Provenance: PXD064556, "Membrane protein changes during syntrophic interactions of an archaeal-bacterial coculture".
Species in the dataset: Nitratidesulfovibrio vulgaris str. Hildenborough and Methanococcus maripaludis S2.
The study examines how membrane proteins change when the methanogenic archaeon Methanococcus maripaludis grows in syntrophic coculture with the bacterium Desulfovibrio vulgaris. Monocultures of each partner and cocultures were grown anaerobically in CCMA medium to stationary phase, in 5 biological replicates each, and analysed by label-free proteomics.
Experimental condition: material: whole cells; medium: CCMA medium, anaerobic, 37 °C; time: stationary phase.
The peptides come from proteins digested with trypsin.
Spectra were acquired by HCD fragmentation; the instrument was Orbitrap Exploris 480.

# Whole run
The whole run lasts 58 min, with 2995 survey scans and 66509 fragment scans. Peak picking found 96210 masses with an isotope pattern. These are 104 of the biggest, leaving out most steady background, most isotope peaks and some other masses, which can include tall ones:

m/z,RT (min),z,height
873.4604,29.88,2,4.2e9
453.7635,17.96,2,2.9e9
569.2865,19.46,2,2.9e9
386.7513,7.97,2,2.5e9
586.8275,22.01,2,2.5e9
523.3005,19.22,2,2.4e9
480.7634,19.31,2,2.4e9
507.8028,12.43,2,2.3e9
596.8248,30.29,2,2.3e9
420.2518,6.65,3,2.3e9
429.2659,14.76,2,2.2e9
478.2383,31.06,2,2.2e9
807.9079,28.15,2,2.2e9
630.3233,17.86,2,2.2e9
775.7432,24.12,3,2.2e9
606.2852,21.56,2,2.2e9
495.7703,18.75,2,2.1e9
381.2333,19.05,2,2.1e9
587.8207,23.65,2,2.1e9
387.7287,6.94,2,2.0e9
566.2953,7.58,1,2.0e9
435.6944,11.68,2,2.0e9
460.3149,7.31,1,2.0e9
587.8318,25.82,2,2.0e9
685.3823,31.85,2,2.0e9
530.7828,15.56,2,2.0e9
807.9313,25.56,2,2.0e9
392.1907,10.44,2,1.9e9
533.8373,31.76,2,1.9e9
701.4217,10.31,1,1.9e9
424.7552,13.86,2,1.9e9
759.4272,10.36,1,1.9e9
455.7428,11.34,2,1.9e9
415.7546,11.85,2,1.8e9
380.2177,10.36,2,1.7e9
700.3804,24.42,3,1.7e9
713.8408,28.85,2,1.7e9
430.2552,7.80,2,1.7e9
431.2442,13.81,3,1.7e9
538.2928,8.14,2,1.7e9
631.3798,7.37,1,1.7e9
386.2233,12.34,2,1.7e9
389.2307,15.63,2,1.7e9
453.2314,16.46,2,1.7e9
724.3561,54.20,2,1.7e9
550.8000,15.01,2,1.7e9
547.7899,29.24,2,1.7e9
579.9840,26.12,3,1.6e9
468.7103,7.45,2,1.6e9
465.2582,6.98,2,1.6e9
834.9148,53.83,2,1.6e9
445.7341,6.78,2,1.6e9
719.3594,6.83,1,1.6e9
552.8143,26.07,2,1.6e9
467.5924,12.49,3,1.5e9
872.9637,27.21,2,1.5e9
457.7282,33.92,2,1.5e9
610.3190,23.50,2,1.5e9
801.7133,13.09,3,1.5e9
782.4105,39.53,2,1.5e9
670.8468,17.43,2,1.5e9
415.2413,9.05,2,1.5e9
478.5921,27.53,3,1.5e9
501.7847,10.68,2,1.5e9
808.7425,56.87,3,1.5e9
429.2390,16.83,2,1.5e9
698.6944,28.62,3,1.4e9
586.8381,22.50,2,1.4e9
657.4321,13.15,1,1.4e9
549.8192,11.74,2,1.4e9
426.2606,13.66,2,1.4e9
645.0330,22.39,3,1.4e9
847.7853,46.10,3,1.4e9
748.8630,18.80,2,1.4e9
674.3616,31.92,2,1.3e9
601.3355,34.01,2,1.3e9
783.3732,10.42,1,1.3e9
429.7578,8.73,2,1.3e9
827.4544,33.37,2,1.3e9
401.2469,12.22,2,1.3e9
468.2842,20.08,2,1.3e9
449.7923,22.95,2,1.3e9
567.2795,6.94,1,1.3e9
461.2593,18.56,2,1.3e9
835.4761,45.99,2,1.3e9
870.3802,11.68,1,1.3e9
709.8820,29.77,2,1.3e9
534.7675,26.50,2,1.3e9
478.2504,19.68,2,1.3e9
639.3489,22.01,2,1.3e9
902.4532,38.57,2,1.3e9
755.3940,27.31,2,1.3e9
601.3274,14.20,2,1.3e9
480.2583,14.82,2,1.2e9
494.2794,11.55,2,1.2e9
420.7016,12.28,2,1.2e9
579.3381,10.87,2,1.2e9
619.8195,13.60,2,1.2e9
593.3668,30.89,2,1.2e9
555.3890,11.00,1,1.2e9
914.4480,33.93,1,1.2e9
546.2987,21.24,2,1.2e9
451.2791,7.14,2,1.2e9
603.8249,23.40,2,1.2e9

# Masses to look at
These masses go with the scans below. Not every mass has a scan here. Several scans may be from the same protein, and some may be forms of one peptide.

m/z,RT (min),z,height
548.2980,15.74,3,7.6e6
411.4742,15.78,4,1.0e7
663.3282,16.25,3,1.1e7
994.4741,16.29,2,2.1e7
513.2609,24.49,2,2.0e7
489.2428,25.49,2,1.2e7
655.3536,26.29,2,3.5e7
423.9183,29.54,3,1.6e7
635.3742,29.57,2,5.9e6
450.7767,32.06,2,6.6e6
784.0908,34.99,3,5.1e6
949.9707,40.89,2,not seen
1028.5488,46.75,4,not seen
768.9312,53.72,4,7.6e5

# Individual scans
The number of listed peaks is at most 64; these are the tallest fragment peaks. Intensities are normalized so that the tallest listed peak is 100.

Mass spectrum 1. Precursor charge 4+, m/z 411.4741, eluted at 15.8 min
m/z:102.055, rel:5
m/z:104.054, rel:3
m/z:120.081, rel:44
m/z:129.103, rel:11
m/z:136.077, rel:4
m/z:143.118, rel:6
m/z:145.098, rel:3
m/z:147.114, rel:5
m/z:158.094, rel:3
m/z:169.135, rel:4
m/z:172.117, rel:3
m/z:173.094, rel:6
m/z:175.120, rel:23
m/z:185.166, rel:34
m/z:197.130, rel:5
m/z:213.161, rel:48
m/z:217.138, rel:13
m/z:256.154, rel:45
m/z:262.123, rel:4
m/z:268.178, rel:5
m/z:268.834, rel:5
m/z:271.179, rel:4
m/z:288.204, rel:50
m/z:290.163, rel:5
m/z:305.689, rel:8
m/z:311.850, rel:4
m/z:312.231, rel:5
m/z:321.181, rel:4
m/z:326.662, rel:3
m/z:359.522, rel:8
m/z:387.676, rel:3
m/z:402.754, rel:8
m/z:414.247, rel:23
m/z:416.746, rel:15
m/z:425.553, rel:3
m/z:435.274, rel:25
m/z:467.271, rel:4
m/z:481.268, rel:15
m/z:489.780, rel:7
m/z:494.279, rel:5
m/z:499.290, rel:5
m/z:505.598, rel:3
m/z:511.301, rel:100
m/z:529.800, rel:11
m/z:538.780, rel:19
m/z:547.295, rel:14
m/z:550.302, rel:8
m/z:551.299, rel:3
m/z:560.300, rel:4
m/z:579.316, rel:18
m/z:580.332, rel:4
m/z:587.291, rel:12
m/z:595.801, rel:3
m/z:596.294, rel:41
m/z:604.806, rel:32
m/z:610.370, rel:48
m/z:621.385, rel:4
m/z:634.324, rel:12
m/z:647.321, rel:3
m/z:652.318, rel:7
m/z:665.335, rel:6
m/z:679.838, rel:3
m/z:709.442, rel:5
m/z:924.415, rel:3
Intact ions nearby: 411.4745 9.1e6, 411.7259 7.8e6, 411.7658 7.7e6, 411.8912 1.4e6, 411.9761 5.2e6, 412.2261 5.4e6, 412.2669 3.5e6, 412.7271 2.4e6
Assignment: KRPDRPVEDDFLR
ID confidence: 99%
Marked peaks:
102.055  imm. E
120.081  imm. F
158.094  y1-NH3+
175.120  y1+
268.178  b2-NH3+
271.179  y2-NH3+
288.204  y2+
416.746  b7-NH3++
435.274  y3+
481.268  b8-NH3++
489.780  b8++
505.598  y12+++
538.780  b9-NH3++
547.295  b9++
550.302  y4+
595.801  b10-H2O++
596.294  b10-NH3++
604.806  b10++
647.321  y5-H2O+
665.335  y5+
679.838  y11++
Probably co-isolated: LVVPPAAR/2 at m/z 411.77, with b2+ 213.161, b3+ 312.231, y4+ 414.247, y5+ 511.301, y6+ 610.370, y7+ 709.442

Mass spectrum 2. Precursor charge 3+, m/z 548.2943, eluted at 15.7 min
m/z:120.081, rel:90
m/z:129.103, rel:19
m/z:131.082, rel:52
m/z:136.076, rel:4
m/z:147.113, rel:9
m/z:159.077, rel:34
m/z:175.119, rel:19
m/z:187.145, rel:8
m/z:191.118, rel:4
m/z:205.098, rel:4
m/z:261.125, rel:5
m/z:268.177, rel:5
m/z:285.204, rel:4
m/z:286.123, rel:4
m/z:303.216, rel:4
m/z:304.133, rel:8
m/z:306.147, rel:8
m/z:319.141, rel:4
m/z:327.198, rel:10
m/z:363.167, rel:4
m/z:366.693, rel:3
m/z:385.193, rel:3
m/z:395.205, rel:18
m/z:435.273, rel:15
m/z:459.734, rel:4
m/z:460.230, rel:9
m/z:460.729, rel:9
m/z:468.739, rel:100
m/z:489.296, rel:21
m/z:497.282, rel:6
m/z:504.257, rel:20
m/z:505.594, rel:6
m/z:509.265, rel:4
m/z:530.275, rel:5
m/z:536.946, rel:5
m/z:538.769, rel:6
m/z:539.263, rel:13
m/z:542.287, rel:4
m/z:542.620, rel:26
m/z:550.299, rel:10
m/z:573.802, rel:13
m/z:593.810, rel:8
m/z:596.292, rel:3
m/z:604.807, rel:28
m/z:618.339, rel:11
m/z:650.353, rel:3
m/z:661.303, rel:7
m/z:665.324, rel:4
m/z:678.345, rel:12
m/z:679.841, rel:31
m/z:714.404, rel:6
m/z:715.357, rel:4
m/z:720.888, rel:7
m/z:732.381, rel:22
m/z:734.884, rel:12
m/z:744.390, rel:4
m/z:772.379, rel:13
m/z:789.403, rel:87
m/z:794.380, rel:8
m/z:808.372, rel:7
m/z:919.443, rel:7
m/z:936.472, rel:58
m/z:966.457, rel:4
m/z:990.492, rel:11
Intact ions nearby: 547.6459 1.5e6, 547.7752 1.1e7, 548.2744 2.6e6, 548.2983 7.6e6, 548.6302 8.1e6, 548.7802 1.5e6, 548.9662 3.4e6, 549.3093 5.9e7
The same neutral mass as scan 1, in a different charge state and at about the same time. Recurring here: that scan's b10++, y1+, y3+, y4+, y5+, y11++ and y12+++.
Assignment: KRPDRPVEDDFLR
ID confidence: 99%
Marked peaks:
120.081  imm. F
175.119  y1+
268.177  b2-NH3+
285.204  b2+
327.198  b5++
435.273  y3+
497.282  b4+
505.594  y12+++
542.287  parent-H2O+++
542.620  parent-NH3+++
550.299  y4+
573.802  y9++
596.292  b10-NH3++
604.807  b10++
665.324  y5+
678.345  b11++
679.841  y11++
734.884  b12++
990.492  y8+
Probably co-isolated: SAFGNEWRK/2 at m/z 547.78, with y1+ 147.113, b2+ 159.077, y2+ 303.216, b3+ 306.147, b4+ 363.167, y3+ 489.296, y4+ 618.339, y5+ 732.381, y6+ 789.403, y7+ 936.472

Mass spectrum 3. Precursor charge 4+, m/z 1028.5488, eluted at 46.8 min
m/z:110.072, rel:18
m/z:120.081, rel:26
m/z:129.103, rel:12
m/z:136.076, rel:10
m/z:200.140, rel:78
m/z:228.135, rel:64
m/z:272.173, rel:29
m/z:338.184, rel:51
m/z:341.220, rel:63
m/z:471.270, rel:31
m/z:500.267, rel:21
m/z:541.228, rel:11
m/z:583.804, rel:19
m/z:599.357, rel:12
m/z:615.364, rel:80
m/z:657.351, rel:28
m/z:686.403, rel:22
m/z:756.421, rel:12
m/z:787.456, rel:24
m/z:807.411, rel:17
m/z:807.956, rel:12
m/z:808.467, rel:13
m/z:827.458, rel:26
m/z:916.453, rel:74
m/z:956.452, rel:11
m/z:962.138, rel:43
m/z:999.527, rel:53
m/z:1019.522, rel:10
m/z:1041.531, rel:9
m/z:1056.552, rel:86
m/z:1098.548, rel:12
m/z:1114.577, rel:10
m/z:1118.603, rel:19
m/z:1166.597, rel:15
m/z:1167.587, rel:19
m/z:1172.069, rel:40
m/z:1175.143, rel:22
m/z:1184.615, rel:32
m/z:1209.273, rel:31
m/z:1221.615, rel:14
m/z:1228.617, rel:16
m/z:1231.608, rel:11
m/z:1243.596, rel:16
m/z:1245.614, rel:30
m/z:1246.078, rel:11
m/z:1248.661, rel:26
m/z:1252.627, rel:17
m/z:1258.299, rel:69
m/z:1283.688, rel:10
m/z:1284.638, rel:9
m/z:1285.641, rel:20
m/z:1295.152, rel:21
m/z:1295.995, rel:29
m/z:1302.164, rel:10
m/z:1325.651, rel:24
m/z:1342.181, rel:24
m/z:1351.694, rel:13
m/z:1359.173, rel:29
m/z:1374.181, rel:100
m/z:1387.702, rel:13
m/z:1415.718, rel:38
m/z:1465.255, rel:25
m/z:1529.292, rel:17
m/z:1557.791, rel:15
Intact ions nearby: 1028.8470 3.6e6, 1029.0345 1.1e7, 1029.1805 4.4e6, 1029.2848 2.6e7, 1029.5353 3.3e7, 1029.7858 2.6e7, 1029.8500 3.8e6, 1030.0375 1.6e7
Assignment: SIAASIGEHLPQLGHLPDGTLQLFPAEGGEFVAVWPAQR with an M+2 precursor
ID confidence: 60%
Alternatives: anything else (40%)
Marked peaks:
110.072  imm. H
120.081  imm. F
471.270  y4+
541.228  int PAEGGE
657.351  y5+
756.421  y6+
807.411  y15++
827.458  y7+
1118.603  b22++
1175.143  b23++
1184.615  y10-H2O+
1248.661  b24++
1387.702  y26-H2O++

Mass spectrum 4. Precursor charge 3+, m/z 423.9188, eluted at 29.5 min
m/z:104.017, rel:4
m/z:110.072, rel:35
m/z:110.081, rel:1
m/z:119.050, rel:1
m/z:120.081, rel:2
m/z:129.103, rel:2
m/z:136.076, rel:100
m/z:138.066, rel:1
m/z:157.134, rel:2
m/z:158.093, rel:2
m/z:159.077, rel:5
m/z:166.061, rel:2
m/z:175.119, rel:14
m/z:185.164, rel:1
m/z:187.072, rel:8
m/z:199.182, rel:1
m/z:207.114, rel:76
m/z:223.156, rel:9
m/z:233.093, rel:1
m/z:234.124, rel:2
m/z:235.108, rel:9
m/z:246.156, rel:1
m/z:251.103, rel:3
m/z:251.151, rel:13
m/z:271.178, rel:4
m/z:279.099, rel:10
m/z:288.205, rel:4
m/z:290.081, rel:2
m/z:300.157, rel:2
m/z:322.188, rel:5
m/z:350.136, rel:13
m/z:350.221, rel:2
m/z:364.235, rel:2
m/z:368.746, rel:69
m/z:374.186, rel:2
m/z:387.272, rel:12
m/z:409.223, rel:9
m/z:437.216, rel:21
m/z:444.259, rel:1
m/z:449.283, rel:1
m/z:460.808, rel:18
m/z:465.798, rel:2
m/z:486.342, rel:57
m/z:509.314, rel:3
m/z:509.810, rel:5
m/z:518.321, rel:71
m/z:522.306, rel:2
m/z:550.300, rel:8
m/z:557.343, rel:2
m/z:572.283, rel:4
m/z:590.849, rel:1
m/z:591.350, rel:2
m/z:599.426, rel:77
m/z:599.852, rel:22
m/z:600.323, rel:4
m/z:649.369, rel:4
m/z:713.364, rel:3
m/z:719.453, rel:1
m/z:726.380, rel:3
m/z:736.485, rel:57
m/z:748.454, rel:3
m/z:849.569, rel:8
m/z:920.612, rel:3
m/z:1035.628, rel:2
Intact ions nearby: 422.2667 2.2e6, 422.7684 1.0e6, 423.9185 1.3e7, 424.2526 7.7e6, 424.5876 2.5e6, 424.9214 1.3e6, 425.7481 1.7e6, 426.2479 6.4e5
Assignment: AYDALHIVVLR
ID confidence: 99%
Marked peaks:
110.072  imm. H
136.076  imm. Y
158.093  y1-NH3+
159.077  int DA-CO
175.119  y1+
187.072  int DA
207.114  a2+
223.156  int LH-CO
235.108  b2+
251.103  int YD-CO
251.151  int LH
271.178  y2-NH3+
279.099  int YD
288.205  y2+
300.157  int DAL
322.188  int ALH
350.136  b3+
350.221  int HIV
364.235  int LHI
368.746  y6++
387.272  y3+
437.216  int DALH
460.808  y8++
486.342  y4+
509.314  y9-H2O++
509.810  y9-NH3++
518.321  y9++
590.849  y10-H2O++
591.350  y10-H2O++ M+1
599.426  y5+
599.852  y10++
719.453  y6-NH3+
736.485  y6+
849.569  y7+
920.612  y8+
1035.628  y9+

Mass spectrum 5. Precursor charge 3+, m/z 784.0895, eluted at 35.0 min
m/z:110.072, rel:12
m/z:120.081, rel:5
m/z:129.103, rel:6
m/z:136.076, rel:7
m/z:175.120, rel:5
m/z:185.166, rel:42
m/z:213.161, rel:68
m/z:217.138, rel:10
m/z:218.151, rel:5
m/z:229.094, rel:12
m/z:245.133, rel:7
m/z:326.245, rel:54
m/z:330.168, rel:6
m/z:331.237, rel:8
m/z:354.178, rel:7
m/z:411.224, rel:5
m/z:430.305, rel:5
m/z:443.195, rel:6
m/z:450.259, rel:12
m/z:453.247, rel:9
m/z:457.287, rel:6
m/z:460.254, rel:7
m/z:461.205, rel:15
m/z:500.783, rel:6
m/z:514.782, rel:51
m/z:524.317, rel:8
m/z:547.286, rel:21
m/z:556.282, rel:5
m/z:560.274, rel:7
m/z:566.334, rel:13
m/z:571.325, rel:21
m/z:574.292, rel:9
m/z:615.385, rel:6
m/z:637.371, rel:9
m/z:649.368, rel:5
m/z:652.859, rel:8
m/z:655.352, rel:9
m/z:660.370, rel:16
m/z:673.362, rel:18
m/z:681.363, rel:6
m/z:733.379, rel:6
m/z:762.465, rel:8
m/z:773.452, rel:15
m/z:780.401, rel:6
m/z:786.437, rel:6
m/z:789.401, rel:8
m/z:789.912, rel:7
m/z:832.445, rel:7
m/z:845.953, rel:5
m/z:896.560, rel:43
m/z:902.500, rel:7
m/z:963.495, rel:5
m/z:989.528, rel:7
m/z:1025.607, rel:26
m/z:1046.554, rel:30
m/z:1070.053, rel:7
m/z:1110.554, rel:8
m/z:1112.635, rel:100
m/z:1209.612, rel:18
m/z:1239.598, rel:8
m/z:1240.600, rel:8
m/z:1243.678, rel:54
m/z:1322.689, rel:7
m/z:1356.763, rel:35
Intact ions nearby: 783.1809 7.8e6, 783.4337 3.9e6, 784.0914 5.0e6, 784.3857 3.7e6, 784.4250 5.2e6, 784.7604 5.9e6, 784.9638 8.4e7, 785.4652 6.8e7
Assignment: LVDHALLHELYGSELLSGVER
ID confidence: 99%
Marked peaks:
110.072  imm. H
136.076  imm. Y
175.120  y1+
185.166  a2+
213.161  b2+
330.168  int SEL
450.259  b8++
460.254  y4+
514.782  b9++
547.286  y5+
571.325  b10++
649.368  b6+
652.859  b11++
660.370  y6+
681.363  b12++
762.465  b7+
773.452  y7+
780.401  b14-H2O++
789.401  b14++
845.953  b15++
902.500  y8+
989.528  y9+
1046.554  y10+
1110.554  y20-NH3++
1209.612  y11+
1322.689  y12+
Probably co-isolated: VILMSEIPANAVLAK/2 at m/z 784.96, with y2+ 218.151, b3+ 326.245, y3+ 331.237, y4+ 430.305, b4+ 457.287, y6+ 615.385, b6+ 673.362, y9+ 896.560, y10+ 1025.607, y11+ 1112.635, y12+ 1243.678, y13+ 1356.763

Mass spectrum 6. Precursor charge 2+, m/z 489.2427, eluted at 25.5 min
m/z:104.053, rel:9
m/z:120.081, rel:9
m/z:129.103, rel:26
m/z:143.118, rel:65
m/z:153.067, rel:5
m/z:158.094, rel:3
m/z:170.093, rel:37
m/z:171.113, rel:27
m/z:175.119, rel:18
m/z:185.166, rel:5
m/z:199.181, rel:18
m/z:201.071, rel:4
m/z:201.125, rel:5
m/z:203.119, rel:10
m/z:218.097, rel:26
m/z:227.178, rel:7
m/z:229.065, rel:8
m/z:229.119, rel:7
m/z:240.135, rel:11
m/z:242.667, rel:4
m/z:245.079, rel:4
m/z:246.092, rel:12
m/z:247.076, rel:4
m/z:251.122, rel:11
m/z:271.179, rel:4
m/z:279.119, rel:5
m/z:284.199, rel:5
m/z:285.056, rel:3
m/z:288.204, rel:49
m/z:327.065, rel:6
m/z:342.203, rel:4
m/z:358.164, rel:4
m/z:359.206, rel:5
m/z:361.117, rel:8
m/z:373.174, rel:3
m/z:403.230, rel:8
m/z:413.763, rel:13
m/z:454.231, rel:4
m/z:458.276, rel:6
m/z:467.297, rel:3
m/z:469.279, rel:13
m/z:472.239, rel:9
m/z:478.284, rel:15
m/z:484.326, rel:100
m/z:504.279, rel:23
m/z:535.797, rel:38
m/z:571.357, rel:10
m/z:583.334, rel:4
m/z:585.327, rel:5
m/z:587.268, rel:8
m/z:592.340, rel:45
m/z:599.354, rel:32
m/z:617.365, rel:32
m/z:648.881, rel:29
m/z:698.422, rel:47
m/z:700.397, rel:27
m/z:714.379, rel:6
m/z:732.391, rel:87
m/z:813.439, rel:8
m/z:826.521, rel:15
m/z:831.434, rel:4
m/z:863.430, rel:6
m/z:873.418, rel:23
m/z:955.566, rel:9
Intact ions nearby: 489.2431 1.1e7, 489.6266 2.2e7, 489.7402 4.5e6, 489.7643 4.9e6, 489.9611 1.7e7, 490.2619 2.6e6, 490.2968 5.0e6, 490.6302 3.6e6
Assignment: NMDLTDLR
ID confidence: 99%
Marked peaks:
104.053  imm. M
158.094  y1-NH3+
175.119  y1+
218.097  a2+
229.065  b2-NH3+
246.092  b2+
271.179  y2-NH3+
288.204  y2+
361.117  b3+
403.230  y3+
504.279  y4+
599.354  y5-H2O+
617.365  y5+
714.379  y6-H2O+
732.391  y6+
863.430  y7+
Probably co-isolated: AVILDEKVDPVIR/3 at m/z 489.63, with b2+ 171.113, b3+ 284.199, y4+ 484.326, y6+ 698.422, y7+ 826.521, y8+ 955.566

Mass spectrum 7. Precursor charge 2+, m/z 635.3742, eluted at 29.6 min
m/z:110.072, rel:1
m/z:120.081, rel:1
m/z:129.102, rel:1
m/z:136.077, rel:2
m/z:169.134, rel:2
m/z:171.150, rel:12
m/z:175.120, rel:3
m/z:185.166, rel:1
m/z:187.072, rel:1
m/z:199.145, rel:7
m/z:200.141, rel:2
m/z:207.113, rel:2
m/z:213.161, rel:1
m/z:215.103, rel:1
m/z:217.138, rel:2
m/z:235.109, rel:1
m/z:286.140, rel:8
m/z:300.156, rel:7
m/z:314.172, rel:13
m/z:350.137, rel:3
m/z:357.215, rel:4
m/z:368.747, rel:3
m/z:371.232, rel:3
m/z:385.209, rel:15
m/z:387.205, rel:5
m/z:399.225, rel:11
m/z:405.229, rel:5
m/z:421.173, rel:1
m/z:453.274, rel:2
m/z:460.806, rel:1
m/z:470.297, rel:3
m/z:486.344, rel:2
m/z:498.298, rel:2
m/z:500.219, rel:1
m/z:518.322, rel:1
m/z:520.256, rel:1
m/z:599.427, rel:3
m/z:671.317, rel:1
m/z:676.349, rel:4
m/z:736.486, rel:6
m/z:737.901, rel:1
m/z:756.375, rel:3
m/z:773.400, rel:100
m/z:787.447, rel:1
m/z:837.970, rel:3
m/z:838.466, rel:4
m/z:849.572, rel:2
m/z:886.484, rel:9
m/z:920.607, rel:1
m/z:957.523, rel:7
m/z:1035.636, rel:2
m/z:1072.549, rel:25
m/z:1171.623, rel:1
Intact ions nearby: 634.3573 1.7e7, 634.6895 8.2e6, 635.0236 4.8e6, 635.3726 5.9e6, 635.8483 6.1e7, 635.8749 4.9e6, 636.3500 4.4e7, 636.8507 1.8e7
Same neutral mass as scan 4, in a different charge state and at about the same time. Recurring here: that scan's y5+, y6+, y6++, y7+, y8+, y8++, y9+ and y9++.
Assignment: AYDALHIVVLR
ID confidence: 90%
Marked peaks:
110.072  imm. H
136.077  imm. Y
175.120  y1+
207.113  a2+
235.109  b2+
350.137  b3+
368.747  y6++
421.173  b4+
460.806  y8++
486.344  y4+
518.322  y9++
599.427  y5+
671.317  b6+
736.486  y6+
849.572  y7+
920.607  y8+
1035.636  y9+
Probably co-isolated: VVDALPGVDMVR/2 at m/z 635.85, with b2+ 199.145, b3+ 314.172, b4+ 385.209, y3+ 405.229, b5+ 498.298, y4+ 520.256, y6+ 676.349, y7+ 773.400, y8+ 886.484, y9+ 957.523, y10+ 1072.549, y11+ 1171.623

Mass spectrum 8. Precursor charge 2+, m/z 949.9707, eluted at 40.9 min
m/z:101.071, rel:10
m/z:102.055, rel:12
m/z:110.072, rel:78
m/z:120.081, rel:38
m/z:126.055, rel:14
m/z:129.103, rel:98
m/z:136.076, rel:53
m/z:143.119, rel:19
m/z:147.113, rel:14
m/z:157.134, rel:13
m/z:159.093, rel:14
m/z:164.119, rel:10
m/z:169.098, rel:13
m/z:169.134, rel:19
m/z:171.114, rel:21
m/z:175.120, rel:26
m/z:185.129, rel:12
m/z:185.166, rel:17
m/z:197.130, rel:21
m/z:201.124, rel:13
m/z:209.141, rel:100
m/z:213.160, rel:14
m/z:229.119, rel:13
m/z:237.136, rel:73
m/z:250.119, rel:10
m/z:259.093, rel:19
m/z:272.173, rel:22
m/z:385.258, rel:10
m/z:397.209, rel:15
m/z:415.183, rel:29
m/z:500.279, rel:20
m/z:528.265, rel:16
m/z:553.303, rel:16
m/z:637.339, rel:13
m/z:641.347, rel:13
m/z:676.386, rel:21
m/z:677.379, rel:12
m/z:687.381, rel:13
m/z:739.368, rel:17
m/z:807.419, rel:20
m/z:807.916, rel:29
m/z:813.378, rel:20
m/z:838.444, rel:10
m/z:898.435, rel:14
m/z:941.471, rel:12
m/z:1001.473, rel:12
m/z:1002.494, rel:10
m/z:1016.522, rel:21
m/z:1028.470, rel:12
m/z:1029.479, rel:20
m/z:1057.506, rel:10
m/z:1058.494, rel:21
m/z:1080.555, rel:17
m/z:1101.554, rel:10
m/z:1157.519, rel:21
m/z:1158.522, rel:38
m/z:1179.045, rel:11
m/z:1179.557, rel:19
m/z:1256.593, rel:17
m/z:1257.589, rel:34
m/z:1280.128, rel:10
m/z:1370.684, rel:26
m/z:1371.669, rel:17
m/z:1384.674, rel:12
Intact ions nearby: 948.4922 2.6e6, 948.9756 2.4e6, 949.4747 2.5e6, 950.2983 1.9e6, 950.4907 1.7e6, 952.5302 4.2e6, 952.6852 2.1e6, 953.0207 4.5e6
Assignment: AVEDILVEMEMHDIPR with an M+2 precursor
ID confidence: 99%
Marked peaks:
102.055  imm. E
110.072  imm. H
143.119  a2+
171.114  b2+
175.120  y1+
272.173  y2+
385.258  y3+
415.183  b4+
500.279  y4+
528.265  b5+
637.339  y5+
641.347  b6+
813.378  b14++
1028.470  y8+
1029.479  y8+ M+1
1157.519  y9+
1158.522  y9+ M+1
1256.593  y10+
1257.589  y10+ M+1

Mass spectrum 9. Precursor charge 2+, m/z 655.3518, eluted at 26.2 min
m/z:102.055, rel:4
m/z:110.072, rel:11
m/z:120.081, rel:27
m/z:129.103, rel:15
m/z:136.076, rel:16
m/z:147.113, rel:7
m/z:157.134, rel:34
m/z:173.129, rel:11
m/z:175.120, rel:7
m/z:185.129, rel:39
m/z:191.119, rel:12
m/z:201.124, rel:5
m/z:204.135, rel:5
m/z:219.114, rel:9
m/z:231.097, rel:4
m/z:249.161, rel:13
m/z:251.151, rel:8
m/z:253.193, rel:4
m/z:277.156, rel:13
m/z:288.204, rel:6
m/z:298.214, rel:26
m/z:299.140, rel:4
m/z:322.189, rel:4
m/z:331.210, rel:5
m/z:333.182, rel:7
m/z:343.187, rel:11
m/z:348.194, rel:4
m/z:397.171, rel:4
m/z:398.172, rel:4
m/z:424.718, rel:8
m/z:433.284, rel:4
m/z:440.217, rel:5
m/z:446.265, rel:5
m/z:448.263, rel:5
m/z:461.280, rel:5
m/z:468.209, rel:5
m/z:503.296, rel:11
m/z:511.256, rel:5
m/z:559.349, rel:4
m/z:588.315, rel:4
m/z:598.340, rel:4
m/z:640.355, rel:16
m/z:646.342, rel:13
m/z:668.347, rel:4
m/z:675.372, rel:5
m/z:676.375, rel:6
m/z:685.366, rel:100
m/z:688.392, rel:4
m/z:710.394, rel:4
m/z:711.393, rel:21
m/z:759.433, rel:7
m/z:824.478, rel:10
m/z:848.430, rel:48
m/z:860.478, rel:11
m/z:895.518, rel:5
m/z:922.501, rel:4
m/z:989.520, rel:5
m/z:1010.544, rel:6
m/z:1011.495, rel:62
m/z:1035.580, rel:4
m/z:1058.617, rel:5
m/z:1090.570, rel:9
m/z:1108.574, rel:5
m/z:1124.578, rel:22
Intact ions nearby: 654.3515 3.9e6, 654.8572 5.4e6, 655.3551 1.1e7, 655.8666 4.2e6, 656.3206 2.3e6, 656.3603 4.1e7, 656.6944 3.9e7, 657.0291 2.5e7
Assignment: EGLDALAHGIASR
ID confidence: 99%
Marked peaks:
102.055  a1+
110.072  imm. H
175.120  y1+
397.171  b4-H2O+
448.263  y9++
468.209  b5-H2O+
503.296  y5+
640.355  y6+
646.342  parent-H2O++
711.393  y7+
824.478  y8+
895.518  y9+
1010.544  y10+
Probably co-isolated: AIIYYPQEVGR/2 at m/z 654.86, with b2+ 185.129, b3+ 298.214, y3+ 331.210, b4+ 461.280, y5+ 588.315, y6+ 685.366, y7+ 848.430, y8+ 1011.495, y9+ 1124.578

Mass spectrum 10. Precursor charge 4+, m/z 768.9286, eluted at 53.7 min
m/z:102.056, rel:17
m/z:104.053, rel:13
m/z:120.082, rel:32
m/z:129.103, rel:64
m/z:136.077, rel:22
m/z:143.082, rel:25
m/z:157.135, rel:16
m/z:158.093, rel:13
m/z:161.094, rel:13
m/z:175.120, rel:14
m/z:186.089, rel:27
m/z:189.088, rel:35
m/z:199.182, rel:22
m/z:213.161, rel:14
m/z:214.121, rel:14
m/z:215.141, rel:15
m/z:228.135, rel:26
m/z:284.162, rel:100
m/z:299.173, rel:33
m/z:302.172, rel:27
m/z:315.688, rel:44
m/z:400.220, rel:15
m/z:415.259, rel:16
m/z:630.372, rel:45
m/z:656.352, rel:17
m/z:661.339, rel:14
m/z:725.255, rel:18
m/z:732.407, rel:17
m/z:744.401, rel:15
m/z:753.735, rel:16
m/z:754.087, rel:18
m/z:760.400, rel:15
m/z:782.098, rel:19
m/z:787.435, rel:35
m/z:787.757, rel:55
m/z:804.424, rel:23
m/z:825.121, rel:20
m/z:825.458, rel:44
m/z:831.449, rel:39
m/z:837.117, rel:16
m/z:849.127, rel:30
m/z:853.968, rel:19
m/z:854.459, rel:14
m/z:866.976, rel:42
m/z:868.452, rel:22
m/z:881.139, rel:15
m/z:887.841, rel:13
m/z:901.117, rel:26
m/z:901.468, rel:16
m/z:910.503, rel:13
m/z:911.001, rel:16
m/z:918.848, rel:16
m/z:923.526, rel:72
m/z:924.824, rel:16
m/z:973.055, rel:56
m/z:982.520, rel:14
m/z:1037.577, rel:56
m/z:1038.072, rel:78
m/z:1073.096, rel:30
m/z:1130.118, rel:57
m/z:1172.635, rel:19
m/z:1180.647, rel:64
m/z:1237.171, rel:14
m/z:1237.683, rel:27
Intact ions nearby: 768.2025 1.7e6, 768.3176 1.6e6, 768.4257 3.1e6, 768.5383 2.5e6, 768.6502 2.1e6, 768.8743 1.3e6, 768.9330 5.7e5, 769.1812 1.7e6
Assignment: STLLNALTNAEVLAENKLFATLDPTTRR
ID confidence: 99%
Marked peaks:
102.056  imm. E
120.082  imm. F
158.093  y1-NH3+
161.094  a2+
175.120  y1+
186.089  int NA
189.088  b2+
213.161  int VL
215.141  int TL
228.135  int LN
284.162  b3-H2O+
299.173  int LNA
302.172  b3+
315.688  y5++
400.220  int NALT
415.259  b4+
630.372  y5+
753.735  y20+++
787.435  y21+++
825.121  y22+++
825.458  y22+++ M+1
831.449  y14++
866.976  y15++
910.503  b9-H2O+
923.526  y16++
973.055  y17++
982.520  b10-NH3+
1037.577  y18++
1038.072  y18++ M+1
1073.096  y19++
1130.118  y20++
1180.647  y21++
1237.171  y22++
1237.683  y22++ M+1

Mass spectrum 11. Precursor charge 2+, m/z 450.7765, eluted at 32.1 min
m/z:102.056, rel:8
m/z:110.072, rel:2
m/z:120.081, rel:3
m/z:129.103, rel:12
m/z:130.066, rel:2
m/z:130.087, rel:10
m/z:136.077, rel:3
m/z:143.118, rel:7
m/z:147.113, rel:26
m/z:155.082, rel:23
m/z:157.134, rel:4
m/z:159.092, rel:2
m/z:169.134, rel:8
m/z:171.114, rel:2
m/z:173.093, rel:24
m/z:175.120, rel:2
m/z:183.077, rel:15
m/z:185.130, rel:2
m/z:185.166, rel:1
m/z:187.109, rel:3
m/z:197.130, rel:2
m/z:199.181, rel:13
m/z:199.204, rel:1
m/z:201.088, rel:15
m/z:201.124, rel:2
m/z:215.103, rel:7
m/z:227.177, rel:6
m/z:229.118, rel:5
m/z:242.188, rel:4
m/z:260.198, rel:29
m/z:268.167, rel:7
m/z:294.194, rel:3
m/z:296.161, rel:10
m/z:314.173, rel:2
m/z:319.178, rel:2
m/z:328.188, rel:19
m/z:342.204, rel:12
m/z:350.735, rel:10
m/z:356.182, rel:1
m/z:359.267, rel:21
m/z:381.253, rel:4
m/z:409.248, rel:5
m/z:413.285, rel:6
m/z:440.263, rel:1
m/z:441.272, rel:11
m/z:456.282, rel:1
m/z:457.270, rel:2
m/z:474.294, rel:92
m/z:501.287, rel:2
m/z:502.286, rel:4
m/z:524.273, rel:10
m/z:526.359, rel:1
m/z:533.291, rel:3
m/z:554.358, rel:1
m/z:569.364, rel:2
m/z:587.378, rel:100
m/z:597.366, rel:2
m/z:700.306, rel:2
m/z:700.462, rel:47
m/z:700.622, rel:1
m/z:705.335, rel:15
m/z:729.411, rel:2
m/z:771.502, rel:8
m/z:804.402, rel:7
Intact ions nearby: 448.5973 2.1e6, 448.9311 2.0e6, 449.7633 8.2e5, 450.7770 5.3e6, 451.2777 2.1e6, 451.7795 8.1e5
Assignment: EALLDVLK
ID confidence: 99%
Marked peaks:
102.056  a1+
129.103  y1-H2O+
130.087  y1-NH3+
147.113  y1+
157.134  int AL-CO
173.093  a2+
183.077  b2-H2O+
185.130  int AL
187.109  int DV-CO
199.181  int LL-CO
201.088  b2+
201.124  int LD-CO
215.103  int DV
227.177  int LL
229.118  int LD
242.188  y2-H2O+
260.198  y2+
294.194  y5++
296.161  b3-H2O+
314.173  b3+
328.188  int LDV
342.204  int LLD
350.735  y6++
359.267  y3+
409.248  b4-H2O+
441.272  int LLDV
456.282  y4-H2O+
457.270  y4-NH3+
474.294  y4+
524.273  b5-H2O+
569.364  y5-H2O+
587.378  y5+
700.462  y6+
771.502  y7+

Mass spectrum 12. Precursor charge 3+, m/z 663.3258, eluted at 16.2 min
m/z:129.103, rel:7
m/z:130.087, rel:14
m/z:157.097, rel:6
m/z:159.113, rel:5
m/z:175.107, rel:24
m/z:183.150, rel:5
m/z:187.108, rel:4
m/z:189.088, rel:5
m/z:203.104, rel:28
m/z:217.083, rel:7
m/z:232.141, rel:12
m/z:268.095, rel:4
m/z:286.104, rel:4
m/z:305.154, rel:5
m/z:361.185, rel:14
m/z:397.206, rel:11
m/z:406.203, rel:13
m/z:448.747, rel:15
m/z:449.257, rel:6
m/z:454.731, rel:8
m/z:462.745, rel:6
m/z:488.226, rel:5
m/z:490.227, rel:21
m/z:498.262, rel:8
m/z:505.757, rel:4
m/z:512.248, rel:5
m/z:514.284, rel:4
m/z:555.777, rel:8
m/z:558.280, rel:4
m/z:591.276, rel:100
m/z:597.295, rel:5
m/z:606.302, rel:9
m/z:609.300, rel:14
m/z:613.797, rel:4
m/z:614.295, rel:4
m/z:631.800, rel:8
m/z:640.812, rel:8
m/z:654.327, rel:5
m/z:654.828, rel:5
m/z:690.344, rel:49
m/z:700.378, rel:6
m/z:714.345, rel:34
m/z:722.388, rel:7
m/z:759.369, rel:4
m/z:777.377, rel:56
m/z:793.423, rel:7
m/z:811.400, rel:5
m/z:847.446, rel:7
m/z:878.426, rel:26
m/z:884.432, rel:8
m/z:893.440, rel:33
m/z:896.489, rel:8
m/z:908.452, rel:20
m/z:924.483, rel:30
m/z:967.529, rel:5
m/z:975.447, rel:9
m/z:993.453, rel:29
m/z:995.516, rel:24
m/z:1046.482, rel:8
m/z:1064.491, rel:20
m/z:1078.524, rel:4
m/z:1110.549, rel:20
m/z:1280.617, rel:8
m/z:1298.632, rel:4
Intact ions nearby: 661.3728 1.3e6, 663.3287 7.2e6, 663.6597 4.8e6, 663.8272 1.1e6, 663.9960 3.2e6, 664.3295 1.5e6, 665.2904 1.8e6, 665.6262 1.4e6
Assignment: TTPREEPLADTSVTEEGR
ID confidence: 99%
Marked peaks:
159.113  int SV-CO
175.107  a2+
187.108  int SV
189.088  int TS
203.104  b2+
217.083  int DT
232.141  y2+
361.185  y3+
406.203  b7++
462.745  b8++
488.226  y9-H2O++
490.227  y4+
498.262  b9++
512.248  int PREE
555.777  b10++
591.276  y5+
597.295  b11-H2O++
606.302  b11++
609.300  int PREEP
640.812  b12-H2O++
690.344  y6+
714.345  b6+
722.388  int PREEPL
759.369  y7-H2O+
777.377  y7+
811.400  b7+
878.426  y8+
884.432  y16-H2O++
893.440  y16++
896.489  a8+
924.483  b8+
967.529  a9+
975.447  y9-H2O+
993.453  y9+
995.516  b9+
1046.482  y10-H2O+
1064.491  y10+
1110.549  b10+
1280.617  b12-H2O+
1298.632  b12+

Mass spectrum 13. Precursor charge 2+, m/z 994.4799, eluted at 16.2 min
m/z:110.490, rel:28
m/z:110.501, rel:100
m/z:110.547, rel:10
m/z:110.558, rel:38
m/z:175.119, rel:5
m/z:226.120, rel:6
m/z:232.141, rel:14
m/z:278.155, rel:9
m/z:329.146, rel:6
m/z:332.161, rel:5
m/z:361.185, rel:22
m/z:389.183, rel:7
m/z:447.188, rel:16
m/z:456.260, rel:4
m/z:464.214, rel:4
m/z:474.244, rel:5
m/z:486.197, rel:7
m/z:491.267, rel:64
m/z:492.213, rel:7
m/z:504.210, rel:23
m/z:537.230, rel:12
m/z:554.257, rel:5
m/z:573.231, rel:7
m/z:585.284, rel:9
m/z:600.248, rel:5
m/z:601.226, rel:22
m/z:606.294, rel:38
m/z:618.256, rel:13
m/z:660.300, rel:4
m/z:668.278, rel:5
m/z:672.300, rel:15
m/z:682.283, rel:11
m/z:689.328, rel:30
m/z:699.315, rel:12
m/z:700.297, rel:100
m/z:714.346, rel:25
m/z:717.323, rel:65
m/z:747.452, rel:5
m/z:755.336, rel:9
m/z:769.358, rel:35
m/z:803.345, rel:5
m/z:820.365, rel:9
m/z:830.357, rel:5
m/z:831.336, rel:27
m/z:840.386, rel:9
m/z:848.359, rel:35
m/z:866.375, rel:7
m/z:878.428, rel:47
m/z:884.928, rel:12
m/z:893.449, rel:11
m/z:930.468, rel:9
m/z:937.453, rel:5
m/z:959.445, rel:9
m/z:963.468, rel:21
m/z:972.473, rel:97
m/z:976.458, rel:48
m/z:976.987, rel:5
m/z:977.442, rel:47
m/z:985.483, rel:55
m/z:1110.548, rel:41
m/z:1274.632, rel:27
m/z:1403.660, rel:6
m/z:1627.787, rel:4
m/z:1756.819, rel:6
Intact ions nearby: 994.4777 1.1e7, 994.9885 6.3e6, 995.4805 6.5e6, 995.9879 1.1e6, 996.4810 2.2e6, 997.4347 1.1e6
Same neutral mass as scan 12, at another charge and at about the same time. The peaks in common include that scan's b6+, b10+, b11++, y2+, y3+, y8+ and y16++.
Assignment: TTPREEPLADTSVTEEGR
ID confidence: 90%
Marked peaks:
175.119  y1+
232.141  y2+
361.185  y3+
456.260  b4+
606.294  b11++
714.346  b6+
878.428  y8+
884.928  y16-NH3++
893.449  y16++
985.483  parent-H2O++
1110.548  b10+
1274.632  y12+
1403.660  y13+
1627.787  b15+
1756.819  b16+

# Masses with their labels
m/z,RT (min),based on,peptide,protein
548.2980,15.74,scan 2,KRPDRPVEDDFLR,EAL domain/GGDEF domain protein (Q72AN3)
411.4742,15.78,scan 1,KRPDRPVEDDFLR,EAL domain/GGDEF domain protein (Q72AN3)
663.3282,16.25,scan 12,TTPREEPLADTSVTEEGR,EAL domain/GGDEF domain protein (Q72AN3)
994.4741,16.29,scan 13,TTPREEPLADTSVTEEGR,EAL domain/GGDEF domain protein (Q72AN3)
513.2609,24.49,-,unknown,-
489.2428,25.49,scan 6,NMDLTDLR,EAL domain/GGDEF domain protein (Q72AN3)
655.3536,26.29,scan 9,EGLDALAHGIASR,hflX
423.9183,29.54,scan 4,AYDALHIVVLR,EAL domain/GGDEF domain protein (Q72AN3)
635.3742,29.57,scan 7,AYDALHIVVLR,EAL domain/GGDEF domain protein (Q72AN3)
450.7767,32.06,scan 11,EALLDVLK,EAL domain/GGDEF domain protein (Q72AN3)
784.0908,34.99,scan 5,LVDHALLHELYGSELLSGVER,EAL domain/GGDEF domain protein (Q72AN3)
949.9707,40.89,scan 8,AVEDILVEMEMHDIPR with an M+2 precursor,hflX
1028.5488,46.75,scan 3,SIAASIGEHLPQLGHLPDGTLQLFPAEGGEFVAVWPAQR with an M+2 precursor (uncertain),"EAL domain/GGDEF domain protein (Q72AN3), if the peptide is right"
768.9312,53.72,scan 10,STLLNALTNAEVLAENKLFATLDPTTRR,hflX

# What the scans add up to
- Scans 1, 2, 4, 5, 6, 7, 11, 12 and 13: 6 peptides of EAL domain/GGDEF domain protein (DVU_1959, Q72AN3, Nitratidesulfovibrio vulgaris). These scans cover residues 5-12, 17-34, 57-88, 171-183 and 195-202 of its 797 residues. Scan 3 may belong here too.
- Scans 8, 9 and 10: 3 peptides of GTPase HflX (hflX, Q725J4, Nitratidesulfovibrio vulgaris). These scans cover residues 344-371, 430-445 and 479-491 of its 547 residues.